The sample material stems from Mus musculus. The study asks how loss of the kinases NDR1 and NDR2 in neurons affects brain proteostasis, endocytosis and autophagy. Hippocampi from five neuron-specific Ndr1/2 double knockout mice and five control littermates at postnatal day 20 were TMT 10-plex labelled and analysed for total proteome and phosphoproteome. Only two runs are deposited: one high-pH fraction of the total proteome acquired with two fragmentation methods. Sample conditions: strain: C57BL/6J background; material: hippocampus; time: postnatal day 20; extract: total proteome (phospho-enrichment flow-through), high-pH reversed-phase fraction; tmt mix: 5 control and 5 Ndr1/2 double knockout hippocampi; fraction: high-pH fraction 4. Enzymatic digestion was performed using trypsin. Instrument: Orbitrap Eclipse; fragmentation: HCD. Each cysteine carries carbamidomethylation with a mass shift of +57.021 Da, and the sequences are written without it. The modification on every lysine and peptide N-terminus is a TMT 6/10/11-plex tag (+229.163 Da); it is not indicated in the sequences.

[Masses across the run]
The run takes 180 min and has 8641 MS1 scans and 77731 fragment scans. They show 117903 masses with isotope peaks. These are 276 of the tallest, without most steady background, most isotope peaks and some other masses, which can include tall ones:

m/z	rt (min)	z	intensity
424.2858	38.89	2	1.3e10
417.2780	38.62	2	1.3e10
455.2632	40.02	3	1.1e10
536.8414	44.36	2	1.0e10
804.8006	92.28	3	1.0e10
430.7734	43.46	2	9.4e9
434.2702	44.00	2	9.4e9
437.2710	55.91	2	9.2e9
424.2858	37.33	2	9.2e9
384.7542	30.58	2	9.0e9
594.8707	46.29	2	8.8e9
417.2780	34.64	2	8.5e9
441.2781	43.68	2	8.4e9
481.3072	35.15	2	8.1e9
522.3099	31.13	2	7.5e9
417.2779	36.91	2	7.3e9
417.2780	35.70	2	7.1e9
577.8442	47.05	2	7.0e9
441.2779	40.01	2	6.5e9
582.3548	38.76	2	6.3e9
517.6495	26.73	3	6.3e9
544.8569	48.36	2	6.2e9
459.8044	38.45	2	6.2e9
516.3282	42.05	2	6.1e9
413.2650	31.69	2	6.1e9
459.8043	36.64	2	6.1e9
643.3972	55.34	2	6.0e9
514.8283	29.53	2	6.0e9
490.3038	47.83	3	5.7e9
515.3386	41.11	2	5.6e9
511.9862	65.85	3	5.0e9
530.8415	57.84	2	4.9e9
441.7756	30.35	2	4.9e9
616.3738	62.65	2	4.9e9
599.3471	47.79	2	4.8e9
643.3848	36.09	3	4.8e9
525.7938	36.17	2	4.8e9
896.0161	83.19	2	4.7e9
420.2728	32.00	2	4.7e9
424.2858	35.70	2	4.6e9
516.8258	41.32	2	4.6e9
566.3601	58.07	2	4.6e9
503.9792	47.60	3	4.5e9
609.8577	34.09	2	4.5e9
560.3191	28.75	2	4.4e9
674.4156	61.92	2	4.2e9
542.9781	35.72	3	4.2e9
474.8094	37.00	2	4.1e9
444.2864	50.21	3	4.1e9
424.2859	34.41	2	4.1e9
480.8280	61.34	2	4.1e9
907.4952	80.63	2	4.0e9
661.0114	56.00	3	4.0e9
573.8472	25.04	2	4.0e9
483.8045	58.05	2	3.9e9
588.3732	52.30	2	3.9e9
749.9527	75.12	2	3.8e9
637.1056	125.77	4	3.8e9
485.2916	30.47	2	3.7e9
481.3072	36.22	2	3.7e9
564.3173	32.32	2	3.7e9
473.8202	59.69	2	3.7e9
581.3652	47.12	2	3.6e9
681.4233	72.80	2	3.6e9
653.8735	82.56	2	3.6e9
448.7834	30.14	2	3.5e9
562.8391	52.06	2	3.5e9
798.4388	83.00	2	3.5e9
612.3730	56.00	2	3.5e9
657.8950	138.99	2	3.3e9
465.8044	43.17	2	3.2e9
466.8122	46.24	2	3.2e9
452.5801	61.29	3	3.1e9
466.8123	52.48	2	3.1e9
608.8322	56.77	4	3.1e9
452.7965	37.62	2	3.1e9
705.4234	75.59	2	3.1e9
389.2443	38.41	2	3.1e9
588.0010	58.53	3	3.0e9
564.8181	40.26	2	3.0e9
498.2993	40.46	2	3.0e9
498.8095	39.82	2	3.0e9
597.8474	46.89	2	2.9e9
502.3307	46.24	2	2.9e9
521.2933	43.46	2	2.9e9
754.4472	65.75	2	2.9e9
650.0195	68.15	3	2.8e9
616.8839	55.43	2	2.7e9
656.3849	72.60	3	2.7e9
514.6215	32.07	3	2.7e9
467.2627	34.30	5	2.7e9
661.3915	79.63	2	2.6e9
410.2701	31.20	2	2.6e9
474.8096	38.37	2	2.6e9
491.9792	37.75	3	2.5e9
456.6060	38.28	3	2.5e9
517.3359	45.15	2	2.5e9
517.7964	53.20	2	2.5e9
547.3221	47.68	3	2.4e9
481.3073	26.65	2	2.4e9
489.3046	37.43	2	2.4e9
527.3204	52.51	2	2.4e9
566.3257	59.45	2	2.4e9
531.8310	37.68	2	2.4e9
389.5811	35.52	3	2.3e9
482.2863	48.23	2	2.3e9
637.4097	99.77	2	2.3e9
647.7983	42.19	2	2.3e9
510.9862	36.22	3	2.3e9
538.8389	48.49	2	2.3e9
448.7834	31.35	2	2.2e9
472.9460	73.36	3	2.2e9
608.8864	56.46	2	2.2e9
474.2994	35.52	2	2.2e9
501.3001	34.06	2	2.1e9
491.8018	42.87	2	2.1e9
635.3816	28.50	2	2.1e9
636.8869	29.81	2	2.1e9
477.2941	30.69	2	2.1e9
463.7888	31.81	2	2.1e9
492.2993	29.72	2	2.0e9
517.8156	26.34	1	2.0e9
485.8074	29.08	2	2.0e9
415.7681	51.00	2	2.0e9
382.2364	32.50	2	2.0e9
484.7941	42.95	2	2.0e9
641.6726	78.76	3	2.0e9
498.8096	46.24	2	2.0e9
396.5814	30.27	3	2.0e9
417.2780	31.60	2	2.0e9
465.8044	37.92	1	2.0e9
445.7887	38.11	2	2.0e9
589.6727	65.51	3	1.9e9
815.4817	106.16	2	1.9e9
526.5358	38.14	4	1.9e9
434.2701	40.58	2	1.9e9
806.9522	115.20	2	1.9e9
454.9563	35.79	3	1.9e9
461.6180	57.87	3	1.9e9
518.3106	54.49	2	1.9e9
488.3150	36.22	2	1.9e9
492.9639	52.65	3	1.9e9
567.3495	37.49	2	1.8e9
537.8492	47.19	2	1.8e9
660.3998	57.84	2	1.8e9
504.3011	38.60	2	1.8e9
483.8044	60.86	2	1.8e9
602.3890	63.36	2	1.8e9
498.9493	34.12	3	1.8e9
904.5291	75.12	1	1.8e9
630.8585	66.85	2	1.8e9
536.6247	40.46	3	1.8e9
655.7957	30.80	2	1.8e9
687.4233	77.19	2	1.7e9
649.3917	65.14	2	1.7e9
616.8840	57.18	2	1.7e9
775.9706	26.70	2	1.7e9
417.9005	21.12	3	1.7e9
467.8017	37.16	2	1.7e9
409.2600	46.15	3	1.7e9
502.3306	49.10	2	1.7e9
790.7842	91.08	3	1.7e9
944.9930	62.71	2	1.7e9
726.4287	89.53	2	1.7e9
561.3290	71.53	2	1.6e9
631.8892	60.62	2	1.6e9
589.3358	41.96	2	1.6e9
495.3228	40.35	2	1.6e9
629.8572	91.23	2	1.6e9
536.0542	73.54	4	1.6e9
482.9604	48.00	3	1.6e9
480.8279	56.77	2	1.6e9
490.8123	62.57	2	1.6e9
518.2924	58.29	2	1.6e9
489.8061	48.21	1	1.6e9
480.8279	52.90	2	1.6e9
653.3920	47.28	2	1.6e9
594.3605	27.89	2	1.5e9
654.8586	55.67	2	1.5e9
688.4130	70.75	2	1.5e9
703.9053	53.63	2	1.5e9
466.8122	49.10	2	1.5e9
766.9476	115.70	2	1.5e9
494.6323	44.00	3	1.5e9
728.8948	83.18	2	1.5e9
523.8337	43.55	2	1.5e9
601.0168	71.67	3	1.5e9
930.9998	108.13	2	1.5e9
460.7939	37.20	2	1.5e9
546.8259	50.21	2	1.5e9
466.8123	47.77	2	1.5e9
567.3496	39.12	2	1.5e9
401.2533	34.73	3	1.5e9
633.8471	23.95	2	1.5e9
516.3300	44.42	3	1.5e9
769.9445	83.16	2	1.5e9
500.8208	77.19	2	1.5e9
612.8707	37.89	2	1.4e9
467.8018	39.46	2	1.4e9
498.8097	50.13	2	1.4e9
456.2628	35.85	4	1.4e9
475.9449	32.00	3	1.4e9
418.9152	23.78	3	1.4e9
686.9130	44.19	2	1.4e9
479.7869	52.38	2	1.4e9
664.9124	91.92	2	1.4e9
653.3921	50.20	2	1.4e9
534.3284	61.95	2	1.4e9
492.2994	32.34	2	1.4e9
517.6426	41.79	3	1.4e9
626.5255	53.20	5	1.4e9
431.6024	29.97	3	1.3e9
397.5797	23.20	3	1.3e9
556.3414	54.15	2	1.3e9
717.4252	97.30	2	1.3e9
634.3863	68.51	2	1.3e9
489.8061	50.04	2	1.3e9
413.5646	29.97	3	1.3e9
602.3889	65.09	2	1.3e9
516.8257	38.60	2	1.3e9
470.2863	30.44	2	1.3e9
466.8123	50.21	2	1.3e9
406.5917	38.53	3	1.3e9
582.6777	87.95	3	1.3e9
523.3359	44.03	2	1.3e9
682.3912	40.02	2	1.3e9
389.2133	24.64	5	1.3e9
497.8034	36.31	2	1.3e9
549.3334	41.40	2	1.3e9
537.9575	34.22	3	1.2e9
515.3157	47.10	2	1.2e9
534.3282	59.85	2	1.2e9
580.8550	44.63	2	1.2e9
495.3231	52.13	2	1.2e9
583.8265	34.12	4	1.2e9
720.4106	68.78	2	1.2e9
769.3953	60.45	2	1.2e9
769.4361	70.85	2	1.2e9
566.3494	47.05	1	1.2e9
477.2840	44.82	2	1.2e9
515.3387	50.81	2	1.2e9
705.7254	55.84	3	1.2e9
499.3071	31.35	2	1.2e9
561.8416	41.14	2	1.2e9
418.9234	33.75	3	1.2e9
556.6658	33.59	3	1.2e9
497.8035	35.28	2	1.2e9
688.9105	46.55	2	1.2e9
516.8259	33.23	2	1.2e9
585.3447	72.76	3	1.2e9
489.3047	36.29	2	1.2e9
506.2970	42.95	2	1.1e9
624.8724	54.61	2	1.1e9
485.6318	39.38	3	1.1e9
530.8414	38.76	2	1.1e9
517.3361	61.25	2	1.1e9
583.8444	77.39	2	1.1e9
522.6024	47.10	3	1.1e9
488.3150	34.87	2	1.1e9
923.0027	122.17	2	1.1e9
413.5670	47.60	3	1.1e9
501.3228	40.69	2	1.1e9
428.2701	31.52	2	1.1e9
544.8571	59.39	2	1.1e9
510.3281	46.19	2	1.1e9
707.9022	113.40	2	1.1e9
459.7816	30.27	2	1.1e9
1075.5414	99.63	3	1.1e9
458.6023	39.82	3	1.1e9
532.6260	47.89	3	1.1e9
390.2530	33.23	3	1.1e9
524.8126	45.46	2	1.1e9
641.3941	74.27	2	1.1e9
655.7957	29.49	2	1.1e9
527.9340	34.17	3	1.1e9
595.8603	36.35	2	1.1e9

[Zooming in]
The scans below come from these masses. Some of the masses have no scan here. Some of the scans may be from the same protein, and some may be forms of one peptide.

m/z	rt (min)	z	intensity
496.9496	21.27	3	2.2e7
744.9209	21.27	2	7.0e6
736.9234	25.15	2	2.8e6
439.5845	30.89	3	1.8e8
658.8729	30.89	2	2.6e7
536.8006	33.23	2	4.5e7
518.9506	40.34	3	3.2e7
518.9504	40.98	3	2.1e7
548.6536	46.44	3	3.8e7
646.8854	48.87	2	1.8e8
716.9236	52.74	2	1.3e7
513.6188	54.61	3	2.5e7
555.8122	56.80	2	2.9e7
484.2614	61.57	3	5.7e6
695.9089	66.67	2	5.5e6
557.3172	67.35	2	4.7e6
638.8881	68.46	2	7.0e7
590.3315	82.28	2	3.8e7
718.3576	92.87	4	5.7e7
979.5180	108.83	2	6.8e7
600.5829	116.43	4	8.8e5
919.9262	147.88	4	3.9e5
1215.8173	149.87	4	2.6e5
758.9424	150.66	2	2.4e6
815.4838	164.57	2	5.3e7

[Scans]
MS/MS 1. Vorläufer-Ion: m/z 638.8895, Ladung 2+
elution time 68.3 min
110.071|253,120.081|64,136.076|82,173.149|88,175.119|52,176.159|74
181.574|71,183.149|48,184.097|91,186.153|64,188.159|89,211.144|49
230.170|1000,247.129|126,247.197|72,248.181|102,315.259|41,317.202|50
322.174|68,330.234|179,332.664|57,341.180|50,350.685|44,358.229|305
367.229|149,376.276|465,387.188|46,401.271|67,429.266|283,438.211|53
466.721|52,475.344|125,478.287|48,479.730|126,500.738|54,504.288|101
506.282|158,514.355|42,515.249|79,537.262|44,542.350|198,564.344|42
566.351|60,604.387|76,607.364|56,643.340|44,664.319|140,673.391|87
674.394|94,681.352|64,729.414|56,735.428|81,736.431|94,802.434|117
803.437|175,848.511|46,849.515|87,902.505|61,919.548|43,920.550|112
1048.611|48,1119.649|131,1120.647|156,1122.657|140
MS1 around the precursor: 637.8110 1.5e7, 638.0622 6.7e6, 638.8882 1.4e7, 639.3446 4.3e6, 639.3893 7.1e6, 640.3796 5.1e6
Assigned peaks: 230.170 -> intact tag | 330.234 -> a1+ | 358.229 -> b1+ | 376.276 -> y1+ | 401.271 -> a2+ | 429.266 -> b2+ | 475.344 -> y2+ | 514.355 -> a3+ | 542.350 -> b3+ | 604.387 -> y3+ | 673.391 -> b4+ | 735.428 -> y4+ | 802.434 -> b5+ | 848.511 -> y5+ | 919.548 -> y6+
Leading candidate: QALMEVK - near certain

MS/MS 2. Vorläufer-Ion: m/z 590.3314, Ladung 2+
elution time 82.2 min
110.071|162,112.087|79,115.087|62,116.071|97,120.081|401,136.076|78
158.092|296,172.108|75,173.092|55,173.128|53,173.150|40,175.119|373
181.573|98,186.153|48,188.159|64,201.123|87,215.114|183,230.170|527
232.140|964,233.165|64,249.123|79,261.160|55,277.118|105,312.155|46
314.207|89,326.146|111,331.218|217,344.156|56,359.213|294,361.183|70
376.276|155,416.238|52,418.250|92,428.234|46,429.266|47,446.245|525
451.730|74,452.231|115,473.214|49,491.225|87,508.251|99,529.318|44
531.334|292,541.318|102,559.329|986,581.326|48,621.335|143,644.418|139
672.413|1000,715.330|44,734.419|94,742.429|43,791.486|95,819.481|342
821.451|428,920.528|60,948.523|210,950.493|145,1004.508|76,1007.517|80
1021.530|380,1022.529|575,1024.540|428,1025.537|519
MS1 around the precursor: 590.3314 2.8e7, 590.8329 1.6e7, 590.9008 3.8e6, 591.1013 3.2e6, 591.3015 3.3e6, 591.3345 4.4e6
Assigned peaks: 112.087 -> imm(R-NH3) | 120.081 -> imm(F) | 158.092 -> y1-NH3+ | 173.128 -> internal SL-CO | 175.119 -> y1+ | 201.123 -> internal SL | 215.114 -> y2-NH3+ | 230.170 -> intact tag | 232.140 -> y2+ | 233.165 -> internal LF-CO | 249.123 -> internal FE-CO | 261.160 -> internal LF | 277.118 -> internal FE | 314.207 -> internal SLL | 331.218 -> a1+ | 344.156 -> y3-NH3+ | 359.213 -> b1+ | 361.183 -> y3+ | 418.250 -> a2+ | 428.234 -> b2-H2O+ | 446.245 -> b2+ | 491.225 -> y4-NH3+ | 508.251 -> y4+ | 531.334 -> a3+ | 541.318 -> b3-H2O+ | 559.329 -> b3+ | 581.326 -> p-H2O++ | 621.335 -> y5+ | 644.418 -> a4+ | 672.413 -> b4+ | 734.419 -> y6+ | 791.486 -> a5+ | 819.481 -> b5+ | 821.451 -> y7+ | 920.528 -> a6+ | 948.523 -> b6+
Leading candidate: ESLLFEGR - near certain

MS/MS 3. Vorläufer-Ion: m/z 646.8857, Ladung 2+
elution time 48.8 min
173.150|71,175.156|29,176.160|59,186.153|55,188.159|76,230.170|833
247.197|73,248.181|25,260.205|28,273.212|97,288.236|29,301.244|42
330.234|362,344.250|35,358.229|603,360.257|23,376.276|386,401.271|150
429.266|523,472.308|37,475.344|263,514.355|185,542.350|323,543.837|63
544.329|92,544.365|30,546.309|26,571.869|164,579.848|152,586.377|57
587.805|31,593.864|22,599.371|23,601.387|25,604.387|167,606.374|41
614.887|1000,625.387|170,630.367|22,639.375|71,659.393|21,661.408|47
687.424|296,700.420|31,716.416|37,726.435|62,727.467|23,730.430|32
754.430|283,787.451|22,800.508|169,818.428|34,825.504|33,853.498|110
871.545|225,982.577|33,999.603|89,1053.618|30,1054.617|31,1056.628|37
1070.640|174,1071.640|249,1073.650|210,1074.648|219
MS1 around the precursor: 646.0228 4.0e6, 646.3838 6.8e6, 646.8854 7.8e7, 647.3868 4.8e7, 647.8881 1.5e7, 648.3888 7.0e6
Compared with scan 1, the neutral mass is about 15.99 Da heavier. Shared peaks include that scan's b1+, b2+, b3+, y1+, y2+ and y3+. Shifted by that mass: that scan's b5+ to 818.428.
Assigned peaks: 230.170 -> intact tag | 330.234 -> a1+ | 358.229 -> b1+ | 376.276 -> y1+ | 401.271 -> a2+ | 429.266 -> b2+ | 475.344 -> y2+ | 514.355 -> a3+ | 542.350 -> b3+ | 586.377 -> y3-H2O+ | 604.387 -> y3+ | 614.887 -> p-CH4SO++ | 625.387 -> b4-CH4SO+ | 687.424 -> y4-CH4SO+ | 754.430 -> b5-CH4SO+ | 800.508 -> y5-CH4SO+ | 818.428 -> b5+ | 853.498 -> b6-CH4SO+ | 871.545 -> y6-CH4SO+
Leading candidate: QALM[Oxidation]EVK - near certain

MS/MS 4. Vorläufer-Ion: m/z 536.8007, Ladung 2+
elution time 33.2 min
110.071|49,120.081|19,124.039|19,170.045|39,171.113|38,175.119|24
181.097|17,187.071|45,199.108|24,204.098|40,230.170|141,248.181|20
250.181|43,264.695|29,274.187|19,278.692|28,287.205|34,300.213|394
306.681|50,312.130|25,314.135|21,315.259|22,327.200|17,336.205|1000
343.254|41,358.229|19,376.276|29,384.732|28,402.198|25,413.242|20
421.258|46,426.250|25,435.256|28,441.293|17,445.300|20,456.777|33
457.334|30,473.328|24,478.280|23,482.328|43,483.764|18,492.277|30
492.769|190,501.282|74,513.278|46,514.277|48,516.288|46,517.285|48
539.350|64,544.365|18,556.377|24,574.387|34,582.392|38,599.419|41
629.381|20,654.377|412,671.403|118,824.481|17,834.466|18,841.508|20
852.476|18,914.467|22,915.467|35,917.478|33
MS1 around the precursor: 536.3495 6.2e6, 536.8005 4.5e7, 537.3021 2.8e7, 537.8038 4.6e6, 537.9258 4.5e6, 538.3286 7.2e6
Assigned peaks: 171.113 -> internal PT-CO | 181.097 -> internal PT-H2O | 187.071 -> y2-NH3+ | 199.108 -> internal PT | 204.098 -> y2+ | 230.170 -> intact tag | 314.135 -> internal DPT | 315.259 -> a1+ | 327.200 -> b4-H2O++ | 336.205 -> b4++ | 343.254 -> b1+ | 384.732 -> b5++ | 402.198 -> y4+ | 426.250 -> b6-H2O++ | 435.256 -> b6++ | 482.328 -> b2-NH3+ | 483.764 -> b7-NH3++ | 492.277 -> b7++ | 539.350 -> b3-NH3+ | 556.377 -> b3+ | 654.377 -> b4-NH3+ | 671.403 -> b4+ | 852.476 -> b6-NH3+
Leading candidate: LRGDPTNA - near certain

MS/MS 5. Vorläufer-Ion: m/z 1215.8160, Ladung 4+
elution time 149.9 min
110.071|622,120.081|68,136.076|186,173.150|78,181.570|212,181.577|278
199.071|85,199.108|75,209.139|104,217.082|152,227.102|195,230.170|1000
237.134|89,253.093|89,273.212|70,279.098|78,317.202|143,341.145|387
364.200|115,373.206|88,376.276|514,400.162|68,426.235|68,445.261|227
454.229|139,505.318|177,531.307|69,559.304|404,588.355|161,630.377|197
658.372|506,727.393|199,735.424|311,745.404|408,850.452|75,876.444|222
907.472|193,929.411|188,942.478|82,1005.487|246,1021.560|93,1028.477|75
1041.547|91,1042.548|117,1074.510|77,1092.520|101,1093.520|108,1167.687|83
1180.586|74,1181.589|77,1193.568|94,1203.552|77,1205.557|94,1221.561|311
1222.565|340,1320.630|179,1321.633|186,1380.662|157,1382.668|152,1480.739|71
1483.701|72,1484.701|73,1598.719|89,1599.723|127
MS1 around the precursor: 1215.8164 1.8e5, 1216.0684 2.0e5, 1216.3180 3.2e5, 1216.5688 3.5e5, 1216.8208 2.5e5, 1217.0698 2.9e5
Assigned peaks: 110.071 -> imm(H) | 120.081 -> imm(F) | 136.076 -> imm(Y) | 199.071 -> internal ES-H2O | 199.108 -> internal TP | 209.139 -> internal VH-CO | 217.082 -> internal ES | 227.102 -> internal PE | 230.170 -> intact tag | 237.134 -> internal VH | 253.093 -> internal DH | 279.098 -> internal YD | 317.202 -> b1+ | 341.145 -> internal PEN | 376.276 -> y1+ | 400.162 -> internal FDH | 445.261 -> b2+ | 454.229 -> internal PENI | 505.318 -> y2+ | 531.307 -> a3+ | 559.304 -> b3+ | 588.355 -> y3-CH4SO+ | 630.377 -> a4+ | 658.372 -> b4+ | 727.393 -> b5-H2O+ | 735.424 -> y4-CH4SO+ | 745.404 -> b5+ | 850.452 -> y5-CH4SO+ | 876.444 -> b6+ | 907.472 -> y6-CH4SO+ | 1005.487 -> b7+ | 1074.510 -> b8-H2O+ | 1092.520 -> b8+ | 1093.520 -> b8+ M+1 | 1180.586 -> y8-CH4SO+ | 1181.589 -> y8-CH4SO+ M+1 | 1193.568 -> a9+ | 1203.552 -> b9-H2O+ | 1221.561 -> b9+ | 1222.565 -> b9+ M+1 | 1320.630 -> b10+ | 1321.633 -> b10+ M+1 | 1380.662 -> y10-CH4SO+ | 1483.701 -> b11+ | 1484.701 -> b11+ M+1 | 1598.719 -> b12+ | 1599.723 -> b12+ M+1
Leading candidate: SQNVSMESEVYDTPENIVHGSGSQLFDHVAECLGDFM[Oxidation]EK - very likely

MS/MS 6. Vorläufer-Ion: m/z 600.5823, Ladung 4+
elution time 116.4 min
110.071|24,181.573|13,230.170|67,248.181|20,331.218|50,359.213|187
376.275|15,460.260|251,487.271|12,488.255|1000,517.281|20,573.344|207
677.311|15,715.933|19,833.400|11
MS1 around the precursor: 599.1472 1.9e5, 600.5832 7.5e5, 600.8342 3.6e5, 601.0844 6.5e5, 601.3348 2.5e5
Assigned peaks: 110.071 -> imm(H) | 230.170 -> intact tag | 376.275 -> y1+ | 517.281 -> b3+ | 677.311 -> b4+ | 833.400 -> b6+
Leading candidate: ATDCVGHDVATLLRDAVK - toss-up

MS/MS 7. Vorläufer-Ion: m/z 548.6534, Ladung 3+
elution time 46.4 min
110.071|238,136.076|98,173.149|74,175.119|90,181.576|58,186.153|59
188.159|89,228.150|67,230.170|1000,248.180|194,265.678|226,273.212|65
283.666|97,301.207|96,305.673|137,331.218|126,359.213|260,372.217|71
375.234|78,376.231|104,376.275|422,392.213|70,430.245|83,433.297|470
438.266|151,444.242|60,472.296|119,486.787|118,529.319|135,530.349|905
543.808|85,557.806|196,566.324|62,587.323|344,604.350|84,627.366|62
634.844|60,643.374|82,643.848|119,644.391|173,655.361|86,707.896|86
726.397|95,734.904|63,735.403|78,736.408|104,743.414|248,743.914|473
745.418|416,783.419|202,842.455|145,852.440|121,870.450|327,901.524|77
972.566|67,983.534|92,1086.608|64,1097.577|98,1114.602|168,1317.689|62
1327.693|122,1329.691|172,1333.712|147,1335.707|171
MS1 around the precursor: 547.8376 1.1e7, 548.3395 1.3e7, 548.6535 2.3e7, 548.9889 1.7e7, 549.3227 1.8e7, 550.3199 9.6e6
Assigned peaks: 230.170 -> intact tag | 265.678 -> y3++ | 331.218 -> a1+ | 359.213 -> b1+ | 372.217 -> b4++ | 376.275 -> y1+ | 392.213 -> b5-NH3++ | 433.297 -> y2+ | 444.242 -> b6++ | 472.296 -> b2+ | 529.319 -> y8++ | 530.349 -> y3+ | 557.806 -> b8++ | 587.323 -> b3+ | 627.366 -> y4-NH3+ | 634.844 -> b10++ | 643.374 -> y10++ | 644.391 -> y4+ | 726.397 -> b4-NH3+ | 783.419 -> b5-NH3+ | 870.450 -> b6-NH3+ | 901.524 -> y7+ | 983.534 -> b7-NH3+ | 1086.608 -> a8+ | 1097.577 -> b8-NH3+ | 1114.602 -> b8+
Leading candidate: ELDRGSLNPGK - near certain

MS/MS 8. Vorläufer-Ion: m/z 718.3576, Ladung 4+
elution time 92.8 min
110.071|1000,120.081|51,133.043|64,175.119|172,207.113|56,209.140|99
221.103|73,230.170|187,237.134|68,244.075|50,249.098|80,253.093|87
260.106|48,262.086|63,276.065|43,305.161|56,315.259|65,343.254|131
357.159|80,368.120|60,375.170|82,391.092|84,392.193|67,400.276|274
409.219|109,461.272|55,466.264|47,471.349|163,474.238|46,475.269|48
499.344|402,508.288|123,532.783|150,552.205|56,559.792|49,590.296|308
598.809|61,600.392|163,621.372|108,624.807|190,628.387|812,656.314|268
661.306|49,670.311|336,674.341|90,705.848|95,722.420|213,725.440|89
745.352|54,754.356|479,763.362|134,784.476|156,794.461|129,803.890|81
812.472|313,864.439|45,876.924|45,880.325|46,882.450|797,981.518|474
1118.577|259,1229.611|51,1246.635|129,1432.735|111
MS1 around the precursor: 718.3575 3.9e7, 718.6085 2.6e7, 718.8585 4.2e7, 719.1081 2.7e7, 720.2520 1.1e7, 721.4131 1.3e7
Assigned peaks: 110.071 -> imm(H) | 120.081 -> imm(F) | 133.043 -> imm(C(cam)) | 175.119 -> y1+ | 209.140 -> internal HV-CO | 230.170 -> intact tag | 237.134 -> internal HV | 244.075 -> internal CT-H2O | 253.093 -> internal HD | 260.106 -> internal CV | 262.086 -> internal CT | 276.065 -> internal DC | 305.161 -> y2-NH3+ | 315.259 -> a1+ | 343.254 -> b1+ | 357.159 -> internal CTI-H2O | 368.120 -> internal HDD | 375.170 -> internal CTI | 391.092 -> internal DDC | 392.193 -> y3-NH3+ | 400.276 -> b2+ | 409.219 -> y3+ | 466.264 -> b7-H2O++ | 471.349 -> a3+ | 474.238 -> internal VCTI | 475.269 -> b7++ | 499.344 -> b3+ | 508.288 -> y4+ | 532.783 -> b8++ | 552.205 -> internal PSHDD | 559.792 -> y9++ | 590.296 -> b9++ | 600.392 -> a4+ | 621.372 -> y5+ | 628.387 -> b4+ | 661.306 -> b10-H2O++ | 670.311 -> b10++ | 722.420 -> y6+ | 725.440 -> b5+ | 754.356 -> b12-H2O++ | 763.362 -> b12++ | 784.476 -> a6+ | 794.461 -> b6-H2O+ | 803.890 -> b13-H2O++ | 812.472 -> b6+ | 864.439 -> y7-H2O+ | 876.924 -> b14++ | 882.450 -> y7+ | 981.518 -> y8+ | 1118.577 -> y9+ | 1229.611 -> y10-NH3+ | 1246.635 -> y10+ | 1432.735 -> y12+
Leading candidate: LGVEPSHDDCVSVQHVCTIVSFR - near certain

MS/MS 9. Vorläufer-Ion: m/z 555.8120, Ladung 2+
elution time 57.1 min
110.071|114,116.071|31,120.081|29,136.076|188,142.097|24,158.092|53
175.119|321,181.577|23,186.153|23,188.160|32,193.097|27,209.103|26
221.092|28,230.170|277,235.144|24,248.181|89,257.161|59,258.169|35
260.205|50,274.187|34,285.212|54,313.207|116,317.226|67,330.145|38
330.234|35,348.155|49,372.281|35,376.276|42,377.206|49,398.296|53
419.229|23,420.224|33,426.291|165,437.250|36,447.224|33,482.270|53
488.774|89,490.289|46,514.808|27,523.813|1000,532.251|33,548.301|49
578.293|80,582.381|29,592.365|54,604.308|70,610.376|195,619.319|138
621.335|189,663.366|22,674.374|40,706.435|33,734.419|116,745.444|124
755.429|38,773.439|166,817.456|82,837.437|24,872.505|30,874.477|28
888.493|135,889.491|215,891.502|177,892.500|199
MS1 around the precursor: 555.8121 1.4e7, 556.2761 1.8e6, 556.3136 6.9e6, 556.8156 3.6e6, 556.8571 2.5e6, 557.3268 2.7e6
Assigned peaks: 136.076 -> imm(Y) | 158.092 -> y1-NH3+ | 175.119 -> y1+ | 230.170 -> intact tag | 257.161 -> y2-NH3+ | 274.187 -> y2+ | 330.145 -> internal PSY-H2O | 348.155 -> internal PSY | 377.206 -> b1+ | 420.224 -> y3-NH3+ | 426.291 -> b2-CH4SO+ | 437.250 -> y3+ | 447.224 -> internal PSYV | 490.289 -> b2+ | 523.813 -> p-CH4SO++ | 604.308 -> y5-NH3+ | 610.376 -> b4-CH4SO+ | 621.335 -> y5+ | 674.374 -> b4+ | 734.419 -> y6+ | 773.439 -> b5-CH4SO+ | 837.437 -> b5+ | 872.505 -> b6-CH4SO+
Leading candidate: M[Oxidation]LPSYVR - near certain

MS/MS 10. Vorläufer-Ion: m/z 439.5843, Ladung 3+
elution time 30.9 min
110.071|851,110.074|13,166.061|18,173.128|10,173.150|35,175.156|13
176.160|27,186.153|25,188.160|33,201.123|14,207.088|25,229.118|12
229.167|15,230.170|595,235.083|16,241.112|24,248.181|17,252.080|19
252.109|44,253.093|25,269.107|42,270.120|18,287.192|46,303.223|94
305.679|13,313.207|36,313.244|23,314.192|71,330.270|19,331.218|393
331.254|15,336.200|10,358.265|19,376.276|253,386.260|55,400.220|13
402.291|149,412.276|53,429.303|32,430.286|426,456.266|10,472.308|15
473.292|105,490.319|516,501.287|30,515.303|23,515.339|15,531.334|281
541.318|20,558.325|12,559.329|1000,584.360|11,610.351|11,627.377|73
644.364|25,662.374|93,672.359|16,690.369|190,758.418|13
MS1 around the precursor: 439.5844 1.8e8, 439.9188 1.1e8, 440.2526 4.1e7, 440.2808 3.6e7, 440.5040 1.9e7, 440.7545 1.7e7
Assigned peaks: 110.071 -> imm(H) | 201.123 -> internal VE-CO | 229.118 -> internal VE | 230.170 -> intact tag | 241.112 -> internal MH-CO | 252.109 -> internal HN | 269.107 -> internal MH | 303.223 -> a1+ | 305.679 -> y3-NH3++ | 314.192 -> y3++ | 331.218 -> b1+ | 358.265 -> y1-H2O+ | 376.276 -> y1+ | 402.291 -> a2+ | 412.276 -> b2-H2O+ | 430.286 -> b2+ | 472.308 -> y2-H2O+ | 473.292 -> y2-NH3+ | 490.319 -> y2+ | 531.334 -> a3+ | 541.318 -> b3-H2O+ | 559.329 -> b3+ | 610.351 -> y3-NH3+ | 627.377 -> y3+ | 662.374 -> a4+ | 672.359 -> b4-H2O+ | 690.369 -> b4+ | 758.418 -> y4+
Leading candidate: TVEMHNK - near certain

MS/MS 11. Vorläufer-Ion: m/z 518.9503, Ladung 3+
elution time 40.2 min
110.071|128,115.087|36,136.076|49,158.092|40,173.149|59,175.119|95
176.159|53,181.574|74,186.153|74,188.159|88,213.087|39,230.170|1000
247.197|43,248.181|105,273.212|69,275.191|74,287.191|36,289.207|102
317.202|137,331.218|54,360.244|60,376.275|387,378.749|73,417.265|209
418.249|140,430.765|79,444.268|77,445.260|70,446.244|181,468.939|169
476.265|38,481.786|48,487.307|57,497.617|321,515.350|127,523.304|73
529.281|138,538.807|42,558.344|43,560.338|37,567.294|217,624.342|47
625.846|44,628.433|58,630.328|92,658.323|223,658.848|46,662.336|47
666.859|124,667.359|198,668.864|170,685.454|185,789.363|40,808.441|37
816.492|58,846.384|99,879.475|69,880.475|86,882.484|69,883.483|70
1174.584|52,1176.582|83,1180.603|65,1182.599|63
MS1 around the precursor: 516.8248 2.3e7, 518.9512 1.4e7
Assigned peaks: 230.170 -> intact tag | 289.207 -> a1+ | 317.202 -> b1+ | 376.275 -> y1+ | 417.265 -> y5++ | 418.249 -> a2+ | 446.244 -> b2+ | 481.786 -> y6++ | 497.617 -> p-CH4SO+++ | 515.350 -> y2-NH3+ | 529.281 -> b3-CH4SO+ | 628.433 -> y3-NH3+ | 658.323 -> b4-CH4SO+ | 685.454 -> y4-NH3+ | 789.363 -> b5-CH4SO+ | 816.492 -> y5-NH3+ | 846.384 -> b6-CH4SO+
Leading candidate: SEM[Oxidation]EMGLRK - near certain

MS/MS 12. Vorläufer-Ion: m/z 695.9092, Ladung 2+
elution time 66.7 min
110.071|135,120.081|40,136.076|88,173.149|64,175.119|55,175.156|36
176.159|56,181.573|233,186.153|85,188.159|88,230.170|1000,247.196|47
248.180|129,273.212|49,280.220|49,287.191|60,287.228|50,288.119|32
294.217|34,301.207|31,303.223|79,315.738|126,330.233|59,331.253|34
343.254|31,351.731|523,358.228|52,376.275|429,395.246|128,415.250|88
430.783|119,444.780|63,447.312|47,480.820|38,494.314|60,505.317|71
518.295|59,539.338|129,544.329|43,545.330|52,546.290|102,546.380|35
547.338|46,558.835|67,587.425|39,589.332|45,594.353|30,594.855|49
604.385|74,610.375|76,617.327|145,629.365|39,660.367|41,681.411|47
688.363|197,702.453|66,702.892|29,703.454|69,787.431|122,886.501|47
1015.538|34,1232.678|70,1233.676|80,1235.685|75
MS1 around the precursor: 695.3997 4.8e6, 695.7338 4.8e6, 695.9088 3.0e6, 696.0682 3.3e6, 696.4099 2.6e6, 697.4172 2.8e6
Assigned peaks: 230.170 -> intact tag | 287.191 -> b1+ | 330.233 -> a2+ | 358.228 -> b2+ | 376.275 -> y1+ | 415.250 -> b3+ | 505.317 -> y2+ | 518.295 -> a4+ | 546.290 -> b4+ | 589.332 -> a5+ | 604.385 -> y3+ | 617.327 -> b5+ | 660.367 -> a6+ | 688.363 -> b6+ | 703.454 -> y4+ | 787.431 -> b7+ | 886.501 -> b8+ | 1015.538 -> b9+
Leading candidate: GAGMAAVVEK - near certain

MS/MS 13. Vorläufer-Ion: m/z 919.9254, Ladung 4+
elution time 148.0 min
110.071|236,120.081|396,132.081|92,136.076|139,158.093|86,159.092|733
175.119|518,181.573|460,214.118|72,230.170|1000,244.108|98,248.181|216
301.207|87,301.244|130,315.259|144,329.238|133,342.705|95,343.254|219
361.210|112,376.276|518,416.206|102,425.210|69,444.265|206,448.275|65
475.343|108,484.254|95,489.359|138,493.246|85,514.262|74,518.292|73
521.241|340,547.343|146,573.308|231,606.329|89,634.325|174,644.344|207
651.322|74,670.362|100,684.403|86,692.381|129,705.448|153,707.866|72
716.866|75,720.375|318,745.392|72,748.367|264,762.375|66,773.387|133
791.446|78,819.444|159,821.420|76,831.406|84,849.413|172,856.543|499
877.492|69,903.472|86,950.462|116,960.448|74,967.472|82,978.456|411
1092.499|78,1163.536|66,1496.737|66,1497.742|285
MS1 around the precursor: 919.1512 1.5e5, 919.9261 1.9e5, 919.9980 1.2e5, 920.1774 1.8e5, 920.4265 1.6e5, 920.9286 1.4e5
Assigned peaks: 120.081 -> imm(F) | 158.093 -> y1-NH3+ | 159.092 -> imm(W) | 175.119 -> y1+ | 230.170 -> intact tag | 361.210 -> b1+ | 493.246 -> a2+ | 514.262 -> y4-H2O+ | 521.241 -> b2+ | 606.329 -> a3+ | 634.325 -> b3+ | 670.362 -> y5-H2O+ | 716.866 -> y11-NH3++ | 720.375 -> a4+ | 748.367 -> b4+ | 821.420 -> a5+ | 831.406 -> b5-H2O+ | 849.413 -> b5+ | 950.462 -> y7+ | 960.448 -> b6-H2O+ | 967.472 -> y16-NH3++ | 978.456 -> b6+ | 1163.536 -> y9-NH3+
Leading candidate: MCINTEWGAFGDDGSLEDIRTEFDRELDR - very likely

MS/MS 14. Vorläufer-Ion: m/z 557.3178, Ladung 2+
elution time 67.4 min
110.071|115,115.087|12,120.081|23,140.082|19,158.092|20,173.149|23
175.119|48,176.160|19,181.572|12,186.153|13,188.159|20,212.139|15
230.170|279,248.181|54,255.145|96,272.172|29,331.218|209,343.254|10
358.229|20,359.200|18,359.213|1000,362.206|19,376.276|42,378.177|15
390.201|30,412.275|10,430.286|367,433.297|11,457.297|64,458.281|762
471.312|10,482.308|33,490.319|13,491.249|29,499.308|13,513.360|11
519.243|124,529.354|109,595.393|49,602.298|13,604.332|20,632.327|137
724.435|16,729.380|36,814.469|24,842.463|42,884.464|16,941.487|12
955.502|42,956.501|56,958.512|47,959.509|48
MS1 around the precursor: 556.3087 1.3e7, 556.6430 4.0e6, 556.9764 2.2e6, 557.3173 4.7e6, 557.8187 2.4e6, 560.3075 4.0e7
Assigned peaks: 158.092 -> y1-NH3+ | 175.119 -> y1+ | 230.170 -> intact tag | 255.145 -> y2-NH3+ | 272.172 -> y2+ | 362.206 -> a1+ | 390.201 -> b1+ | 482.308 -> y4+ | 491.249 -> a2+ | 519.243 -> b2+ | 595.393 -> y5+ | 604.332 -> a3+ | 632.327 -> b3+ | 724.435 -> y6+ | 729.380 -> b4+ | 814.469 -> a5+ | 842.463 -> b5+
Leading candidate: CELPLPR - near certain

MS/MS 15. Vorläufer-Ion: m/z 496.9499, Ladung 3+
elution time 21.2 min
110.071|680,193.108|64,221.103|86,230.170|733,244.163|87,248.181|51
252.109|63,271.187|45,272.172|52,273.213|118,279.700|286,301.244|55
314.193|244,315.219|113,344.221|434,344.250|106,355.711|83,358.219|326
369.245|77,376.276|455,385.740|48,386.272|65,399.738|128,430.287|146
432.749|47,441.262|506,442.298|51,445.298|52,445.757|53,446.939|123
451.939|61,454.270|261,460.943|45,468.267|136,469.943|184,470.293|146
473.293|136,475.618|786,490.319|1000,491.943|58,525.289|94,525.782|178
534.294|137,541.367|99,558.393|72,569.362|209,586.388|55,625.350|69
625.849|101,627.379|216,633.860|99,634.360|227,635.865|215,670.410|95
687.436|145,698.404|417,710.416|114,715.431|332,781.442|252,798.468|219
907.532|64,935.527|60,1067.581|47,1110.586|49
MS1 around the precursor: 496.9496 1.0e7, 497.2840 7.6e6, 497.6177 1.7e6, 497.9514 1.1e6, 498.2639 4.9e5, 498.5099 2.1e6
Compared with scan 10, this peptide measures about 172.10 Da heavier. Recurring here: that scan's y1+, y2+, y3+ and y3++.
Assigned peaks: 110.071 -> imm(H) | 230.170 -> intact tag | 244.163 -> b2++ | 314.193 -> y3++ | 358.219 -> b4++ | 376.276 -> y1+ | 386.272 -> b1+ | 470.293 -> b2-NH3+ | 473.293 -> y2-NH3+ | 475.618 -> p-CH4SO+++ | 490.319 -> y2+ | 558.393 -> a3+ | 569.362 -> b3-NH3+ | 586.388 -> b3+ | 627.379 -> y3+ | 687.436 -> a4+ | 698.404 -> b4-NH3+ | 710.416 -> y4-CH4SO+ | 715.431 -> b4+ | 798.468 -> b5-CH4SO+ | 935.527 -> b6-CH4SO+
Leading candidate: RTVEM[Oxidation]HNK - near certain

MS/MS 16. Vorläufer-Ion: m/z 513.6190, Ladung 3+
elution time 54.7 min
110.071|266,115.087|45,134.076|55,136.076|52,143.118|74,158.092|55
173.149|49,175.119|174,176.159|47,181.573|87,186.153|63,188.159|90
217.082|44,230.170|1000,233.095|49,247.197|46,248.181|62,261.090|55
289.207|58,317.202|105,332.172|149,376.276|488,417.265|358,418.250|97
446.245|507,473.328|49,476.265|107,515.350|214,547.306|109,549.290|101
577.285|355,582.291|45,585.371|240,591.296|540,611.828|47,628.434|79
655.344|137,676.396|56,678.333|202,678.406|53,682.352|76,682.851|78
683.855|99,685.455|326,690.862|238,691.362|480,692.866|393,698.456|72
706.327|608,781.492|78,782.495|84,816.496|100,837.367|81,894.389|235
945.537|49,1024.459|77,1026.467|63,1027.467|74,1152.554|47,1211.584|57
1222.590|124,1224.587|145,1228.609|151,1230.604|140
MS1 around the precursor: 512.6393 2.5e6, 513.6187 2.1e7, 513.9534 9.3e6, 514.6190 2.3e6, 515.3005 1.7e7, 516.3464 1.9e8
Relative to scan 11, the neutral mass is about 15.99 Da lighter. The peaks in common include scan 11's b1+, b2+, y1+ and y5++.
Assigned peaks: 230.170 -> intact tag | 289.207 -> a1+ | 317.202 -> b1+ | 376.276 -> y1+ | 417.265 -> y5++ | 418.250 -> a2+ | 446.245 -> b2+ | 515.350 -> y2-NH3+ | 547.306 -> y7++ | 549.290 -> a3+ | 577.285 -> b3+ | 582.291 -> b8++ | 611.828 -> y8++ | 628.434 -> y3-NH3+ | 678.333 -> a4+ | 685.455 -> y4-NH3+ | 706.327 -> b4+ | 816.496 -> y5-NH3+ | 837.367 -> b5+ | 894.389 -> b6+ | 945.537 -> y6-NH3+
Leading candidate: SEMEMGLRK - near certain

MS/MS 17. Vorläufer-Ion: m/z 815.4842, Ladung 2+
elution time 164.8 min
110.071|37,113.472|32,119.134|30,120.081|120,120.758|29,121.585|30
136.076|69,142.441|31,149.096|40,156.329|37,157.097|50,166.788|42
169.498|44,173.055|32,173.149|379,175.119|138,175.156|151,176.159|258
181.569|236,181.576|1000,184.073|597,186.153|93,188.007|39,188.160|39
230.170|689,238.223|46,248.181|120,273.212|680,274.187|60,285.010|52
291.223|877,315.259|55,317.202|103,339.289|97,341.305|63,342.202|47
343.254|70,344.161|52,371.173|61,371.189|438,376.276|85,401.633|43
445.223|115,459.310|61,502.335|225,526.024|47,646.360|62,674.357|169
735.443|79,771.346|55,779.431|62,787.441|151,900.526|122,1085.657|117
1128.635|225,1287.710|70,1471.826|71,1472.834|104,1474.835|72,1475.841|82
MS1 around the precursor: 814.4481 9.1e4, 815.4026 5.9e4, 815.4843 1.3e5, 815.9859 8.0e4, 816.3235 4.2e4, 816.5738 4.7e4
Assigned peaks: 175.119 -> y1+ | 230.170 -> intact tag | 315.259 -> a1+ | 343.254 -> b1+ | 502.335 -> y4+ | 646.360 -> a4+ | 674.357 -> b4+ | 787.441 -> b5+ | 900.526 -> b6+ | 1085.657 -> y9+ | 1128.635 -> b8+ | 1287.710 -> y11+
Leading candidate: LSDEILIDILTR - very likely

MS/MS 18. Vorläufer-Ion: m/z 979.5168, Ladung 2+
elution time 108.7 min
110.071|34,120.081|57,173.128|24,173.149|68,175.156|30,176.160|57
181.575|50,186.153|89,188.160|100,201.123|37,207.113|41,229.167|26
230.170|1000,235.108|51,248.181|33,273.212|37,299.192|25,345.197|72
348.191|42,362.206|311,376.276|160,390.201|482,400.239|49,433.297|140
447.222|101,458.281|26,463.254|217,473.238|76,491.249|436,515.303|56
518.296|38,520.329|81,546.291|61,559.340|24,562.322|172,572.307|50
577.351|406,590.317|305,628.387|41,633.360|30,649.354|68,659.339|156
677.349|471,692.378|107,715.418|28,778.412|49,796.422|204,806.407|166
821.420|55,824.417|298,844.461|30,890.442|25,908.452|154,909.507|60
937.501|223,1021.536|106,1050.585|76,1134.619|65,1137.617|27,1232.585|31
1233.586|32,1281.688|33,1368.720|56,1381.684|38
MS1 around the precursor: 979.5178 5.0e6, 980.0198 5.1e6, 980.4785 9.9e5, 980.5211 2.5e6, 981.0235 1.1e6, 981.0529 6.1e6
Assigned peaks: 120.081 -> imm(F) | 173.128 -> internal TV-CO | 201.123 -> internal TV | 207.113 -> internal SF-CO | 230.170 -> intact tag | 235.108 -> internal SF | 348.191 -> internal SFL | 362.206 -> a1+ | 376.276 -> y1+ | 390.201 -> b1+ | 433.297 -> y2+ | 463.254 -> a2+ | 473.238 -> b2-H2O+ | 491.249 -> b2+ | 520.329 -> y3+ | 559.340 -> y4-H2O+ | 562.322 -> a3+ | 572.307 -> b3-H2O+ | 577.351 -> y4+ | 590.317 -> b3+ | 649.354 -> a4+ | 659.339 -> b4-H2O+ | 677.349 -> b4+ | 692.378 -> y5+ | 796.422 -> a5+ | 806.407 -> b5-H2O+ | 821.420 -> y6+ | 824.417 -> b5+ | 890.442 -> y7-H2O+ | 908.452 -> y7+ | 909.507 -> a6+ | 937.501 -> b6+ | 1021.536 -> y8+ | 1050.585 -> b7+ | 1134.619 -> y9+ | 1137.617 -> b8+ | 1281.688 -> y10+ | 1368.720 -> y11+ | 1381.684 -> b10+
Leading candidate: CTVSFLLSEDGSGK - near certain

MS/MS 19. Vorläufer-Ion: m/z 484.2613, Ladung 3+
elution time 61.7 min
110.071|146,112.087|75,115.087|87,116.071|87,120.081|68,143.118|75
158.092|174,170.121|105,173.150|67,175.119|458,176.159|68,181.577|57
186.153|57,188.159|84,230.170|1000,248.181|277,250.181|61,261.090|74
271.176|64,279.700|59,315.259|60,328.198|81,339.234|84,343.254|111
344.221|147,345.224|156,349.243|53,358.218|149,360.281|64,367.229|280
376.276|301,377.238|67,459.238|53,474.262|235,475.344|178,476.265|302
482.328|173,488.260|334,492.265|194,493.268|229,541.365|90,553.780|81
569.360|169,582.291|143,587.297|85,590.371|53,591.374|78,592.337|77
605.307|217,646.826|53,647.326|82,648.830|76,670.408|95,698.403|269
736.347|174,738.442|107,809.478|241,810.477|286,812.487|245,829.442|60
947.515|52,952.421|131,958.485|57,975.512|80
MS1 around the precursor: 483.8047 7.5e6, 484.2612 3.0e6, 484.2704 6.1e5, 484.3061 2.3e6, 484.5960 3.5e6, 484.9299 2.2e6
Assigned peaks: 112.087 -> imm(R-NH3) | 158.092 -> y1-NH3+ | 175.119 -> y1+ | 230.170 -> intact tag | 250.181 -> b2++ | 271.176 -> y2-NH3+ | 315.259 -> a1+ | 328.198 -> y3-NH3+ | 343.254 -> b1+ | 345.224 -> y3+ | 358.218 -> b4++ | 459.238 -> y4-NH3+ | 476.265 -> y4+ | 482.328 -> b2-NH3+ | 488.260 -> b6++ | 553.780 -> b7++ | 569.360 -> b3-NH3+ | 582.291 -> b8++ | 587.297 -> y5-H2O+ | 605.307 -> y5+ | 698.403 -> b4-NH3+ | 736.347 -> y6+ | 829.442 -> b5-NH3+ | 947.515 -> a6+ | 952.421 -> y8+ | 958.485 -> b6-NH3+ | 975.512 -> b6+
Leading candidate: LRSEMEMGLR - near certain

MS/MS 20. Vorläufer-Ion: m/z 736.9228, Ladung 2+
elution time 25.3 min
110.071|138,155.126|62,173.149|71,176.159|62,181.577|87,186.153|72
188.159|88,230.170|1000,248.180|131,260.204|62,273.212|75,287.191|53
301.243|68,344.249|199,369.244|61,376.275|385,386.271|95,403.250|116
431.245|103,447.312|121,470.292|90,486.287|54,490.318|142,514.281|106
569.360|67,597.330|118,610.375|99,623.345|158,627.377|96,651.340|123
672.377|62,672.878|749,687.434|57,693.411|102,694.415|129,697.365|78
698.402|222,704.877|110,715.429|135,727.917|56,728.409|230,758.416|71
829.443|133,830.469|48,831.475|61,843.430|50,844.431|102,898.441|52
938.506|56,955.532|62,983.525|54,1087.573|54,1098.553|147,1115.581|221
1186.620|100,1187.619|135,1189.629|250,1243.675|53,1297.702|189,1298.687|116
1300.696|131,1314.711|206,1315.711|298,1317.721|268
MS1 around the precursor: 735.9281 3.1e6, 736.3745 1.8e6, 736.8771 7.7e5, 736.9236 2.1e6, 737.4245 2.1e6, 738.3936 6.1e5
Compared with scan 15, the neutral mass is about 16.00 Da lighter. Shared peaks include that scan's b1+, b4+, y1+, y2+ and y3+.
Assigned peaks: 110.071 -> imm(H) | 230.170 -> intact tag | 376.275 -> y1+ | 386.271 -> b1+ | 470.292 -> b2-NH3+ | 490.318 -> y2+ | 569.360 -> b3-NH3+ | 627.377 -> y3+ | 687.434 -> a4+ | 698.402 -> b4-NH3+ | 715.429 -> b4+ | 727.917 -> p-H2O++ | 728.409 -> p-NH3++ | 758.416 -> y4+ | 829.443 -> b5-NH3+ | 955.532 -> a6+ | 983.525 -> b6+ | 1087.573 -> y7+
Leading candidate: RTVEMHNK - near certain

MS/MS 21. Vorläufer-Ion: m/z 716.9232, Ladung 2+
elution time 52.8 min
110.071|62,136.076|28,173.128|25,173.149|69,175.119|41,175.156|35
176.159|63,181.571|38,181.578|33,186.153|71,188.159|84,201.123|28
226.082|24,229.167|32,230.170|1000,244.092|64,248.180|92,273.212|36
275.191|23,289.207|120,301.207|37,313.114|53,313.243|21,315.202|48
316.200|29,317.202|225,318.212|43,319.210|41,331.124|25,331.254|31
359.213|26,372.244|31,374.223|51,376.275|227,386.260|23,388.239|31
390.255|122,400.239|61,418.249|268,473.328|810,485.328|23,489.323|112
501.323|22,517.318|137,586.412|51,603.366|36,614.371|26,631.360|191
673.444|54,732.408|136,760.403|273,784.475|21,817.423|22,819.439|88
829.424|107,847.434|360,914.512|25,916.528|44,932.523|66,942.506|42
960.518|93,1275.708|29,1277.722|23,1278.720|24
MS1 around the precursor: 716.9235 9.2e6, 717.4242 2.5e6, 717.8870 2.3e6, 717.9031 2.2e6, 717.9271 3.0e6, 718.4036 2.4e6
Assigned peaks: 173.128 -> internal TV-CO | 201.123 -> internal TV | 226.082 -> internal NE-H2O | 230.170 -> intact tag | 244.092 -> internal NE | 289.207 -> a1+ | 313.114 -> internal NES-H2O | 317.202 -> b1+ | 331.124 -> internal NES | 376.275 -> y1+ | 390.255 -> a2+ | 400.239 -> b2-H2O+ | 418.249 -> b2+ | 473.328 -> y2+ | 489.323 -> a3+ | 517.318 -> b3+ | 586.412 -> y3+ | 603.366 -> a4+ | 631.360 -> b4+ | 673.444 -> y4+ | 732.408 -> a5+ | 760.403 -> b5+ | 784.475 -> y5-H2O+ | 819.439 -> a6+ | 829.424 -> b6-H2O+ | 847.434 -> b6+ | 916.528 -> y6+ | 932.523 -> a7+ | 942.506 -> b7-H2O+ | 960.518 -> b7+
Leading candidate: STVNESLPK - near certain

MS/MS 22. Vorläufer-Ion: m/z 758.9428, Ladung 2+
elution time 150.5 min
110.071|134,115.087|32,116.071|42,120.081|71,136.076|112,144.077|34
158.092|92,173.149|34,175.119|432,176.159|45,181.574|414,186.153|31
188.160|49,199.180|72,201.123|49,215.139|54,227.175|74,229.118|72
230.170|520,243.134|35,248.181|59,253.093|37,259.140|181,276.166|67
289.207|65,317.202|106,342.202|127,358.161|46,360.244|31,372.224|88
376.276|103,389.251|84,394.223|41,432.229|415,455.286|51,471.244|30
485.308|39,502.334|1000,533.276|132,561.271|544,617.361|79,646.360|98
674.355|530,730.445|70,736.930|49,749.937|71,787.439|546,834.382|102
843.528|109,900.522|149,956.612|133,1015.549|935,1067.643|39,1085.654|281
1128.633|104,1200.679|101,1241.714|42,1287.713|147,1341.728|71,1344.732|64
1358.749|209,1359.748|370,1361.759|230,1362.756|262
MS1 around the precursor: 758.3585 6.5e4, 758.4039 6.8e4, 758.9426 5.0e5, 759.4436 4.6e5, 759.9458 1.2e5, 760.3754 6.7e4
Relative to scan 17, the neutral mass is about 113.08 Da lighter. Shared peaks include scan 17's y1+, y4+ and y9+. Shifted by that mass: that scan's b4+ to 561.271 (b3+ here), b5+ to 674.355 (b4+ here), b6+ to 787.439 (b5+ here), b8+ to 1015.549 (b7+ here).
Assigned peaks: 158.092 -> y1-NH3+ | 175.119 -> y1+ | 199.180 -> internal IL-CO | 201.123 -> internal ID-CO | 215.139 -> internal LT | 227.175 -> internal IL | 229.118 -> internal ID | 230.170 -> intact tag | 243.134 -> internal EI | 259.140 -> y2-NH3+ | 276.166 -> y2+ | 289.207 -> a1+ | 317.202 -> b1+ | 342.202 -> internal LID | 358.161 -> internal DEI | 372.224 -> y3-NH3+ | 389.251 -> y3+ | 432.229 -> b2+ | 455.286 -> internal ILID | 471.244 -> internal DEIL | 485.308 -> y4-NH3+ | 502.334 -> y4+ | 533.276 -> a3+ | 561.271 -> b3+ | 617.361 -> y5+ | 646.360 -> a4+ | 674.355 -> b4+ | 730.445 -> y6+ | 749.937 -> p-H2O++ | 787.439 -> b5+ | 843.528 -> y7+ | 900.522 -> b6+ | 956.612 -> y8+ | 1015.549 -> b7+ | 1067.643 -> y9-H2O+ | 1085.654 -> y9+ | 1128.633 -> b8+ | 1200.679 -> y10+ | 1241.714 -> b9+
Leading candidate: SDEILIDILTR - near certain

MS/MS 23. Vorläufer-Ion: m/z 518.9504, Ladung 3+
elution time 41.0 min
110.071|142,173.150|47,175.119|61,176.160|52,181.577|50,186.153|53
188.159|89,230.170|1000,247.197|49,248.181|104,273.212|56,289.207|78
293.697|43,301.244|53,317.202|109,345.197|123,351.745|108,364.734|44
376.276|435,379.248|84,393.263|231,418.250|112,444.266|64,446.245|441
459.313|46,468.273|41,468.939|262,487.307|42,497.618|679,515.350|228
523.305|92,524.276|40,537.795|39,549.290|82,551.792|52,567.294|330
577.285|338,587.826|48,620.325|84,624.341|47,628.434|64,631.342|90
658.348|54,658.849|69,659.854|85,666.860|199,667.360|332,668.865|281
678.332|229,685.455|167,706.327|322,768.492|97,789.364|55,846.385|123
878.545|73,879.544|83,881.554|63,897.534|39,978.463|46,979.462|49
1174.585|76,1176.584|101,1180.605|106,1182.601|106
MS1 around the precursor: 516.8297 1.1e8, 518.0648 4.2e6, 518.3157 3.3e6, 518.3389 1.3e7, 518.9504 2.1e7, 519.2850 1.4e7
The same precursor as scan 11. A modification may sit on another residue here, which would move the fragments between the two sites. Shared peaks include scan 11's b1+, b2+ and y1+.
Assigned peaks: 230.170 -> intact tag | 289.207 -> a1+ | 317.202 -> b1+ | 351.745 -> y4++ | 376.276 -> y1+ | 418.250 -> a2+ | 446.245 -> b2+ | 497.618 -> p-CH4SO+++ | 515.350 -> y2-NH3+ | 549.290 -> a3+ | 577.285 -> b3+ | 628.434 -> y3-NH3+ | 678.332 -> a4+ | 685.455 -> y4-NH3+ | 706.327 -> b4+ | 789.364 -> b5-CH4SO+ | 846.385 -> b6-CH4SO+
Leading candidate: SEMEM[Oxidation]GLRK - near certain

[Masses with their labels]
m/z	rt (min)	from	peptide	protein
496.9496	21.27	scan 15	RTVEM[Oxidation]HNK	Hk1
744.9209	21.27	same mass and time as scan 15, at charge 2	RTVEM[Oxidation]HNK	Hk1
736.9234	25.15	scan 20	RTVEMHNK	Hk1
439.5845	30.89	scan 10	TVEMHNK	Hk1
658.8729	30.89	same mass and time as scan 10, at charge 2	TVEMHNK	Hk1
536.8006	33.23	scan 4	LRGDPTNA	Hk1
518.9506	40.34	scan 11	SEM[Oxidation]EMGLRK	Hk1
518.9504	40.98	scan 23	SEMEM[Oxidation]GLRK	Hk1
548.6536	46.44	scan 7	ELDRGSLNPGK	Hk1
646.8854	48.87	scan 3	QALM[Oxidation]EVK	Hk1
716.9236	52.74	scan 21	STVNESLPK	Reps2
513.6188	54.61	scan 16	SEMEMGLRK	Hk1
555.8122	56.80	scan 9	M[Oxidation]LPSYVR	Hk1
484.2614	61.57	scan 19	LRSEMEMGLR	Hk1
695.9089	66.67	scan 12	GAGMAAVVEK	Hk1
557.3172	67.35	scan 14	CELPLPR	Reps2
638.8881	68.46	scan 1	QALMEVK	Hk1
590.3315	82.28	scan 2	ESLLFEGR	Hk1
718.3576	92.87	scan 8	LGVEPSHDDCVSVQHVCTIVSFR	Hk1
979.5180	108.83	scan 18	CTVSFLLSEDGSGK	Hk1
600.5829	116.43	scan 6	ATDCVGHDVATLLRDAVK (uncertain)	Hk1, if the peptide is right
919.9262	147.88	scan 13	MCINTEWGAFGDDGSLEDIRTEFDRELDR	Hk1
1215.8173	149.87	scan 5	SQNVSMESEVYDTPENIVHGSGSQLFDHVAECLGDFM[Oxidation]EK	Hk1
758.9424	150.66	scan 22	SDEILIDILTR	Hk1
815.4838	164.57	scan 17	LSDEILIDILTR	Hk1

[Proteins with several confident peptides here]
- Scans 1, 2, 3, 4, 5, 7, 8, 9, 10, 11, 12, 13, 15, 16, 17, 18, 19, 20, 22 and 23: 16 peptides of Hexokinase-1 (Hk1, P17710). These scans cover residues 87-98, 158-196, 311-346, 372-379, 415-437, 538-544, 547-557, 567-573, 607-614, 891-900, 942-955 and 967-974 of its 974 residues. Scan 6 may belong here too.
- Scans 14 and 21: 2 peptides of RalBP1-associated Eps domain-containing protein 2 (Reps2, Q80XA6). These scans cover residues 119-125 and 417-425 of its 647 residues.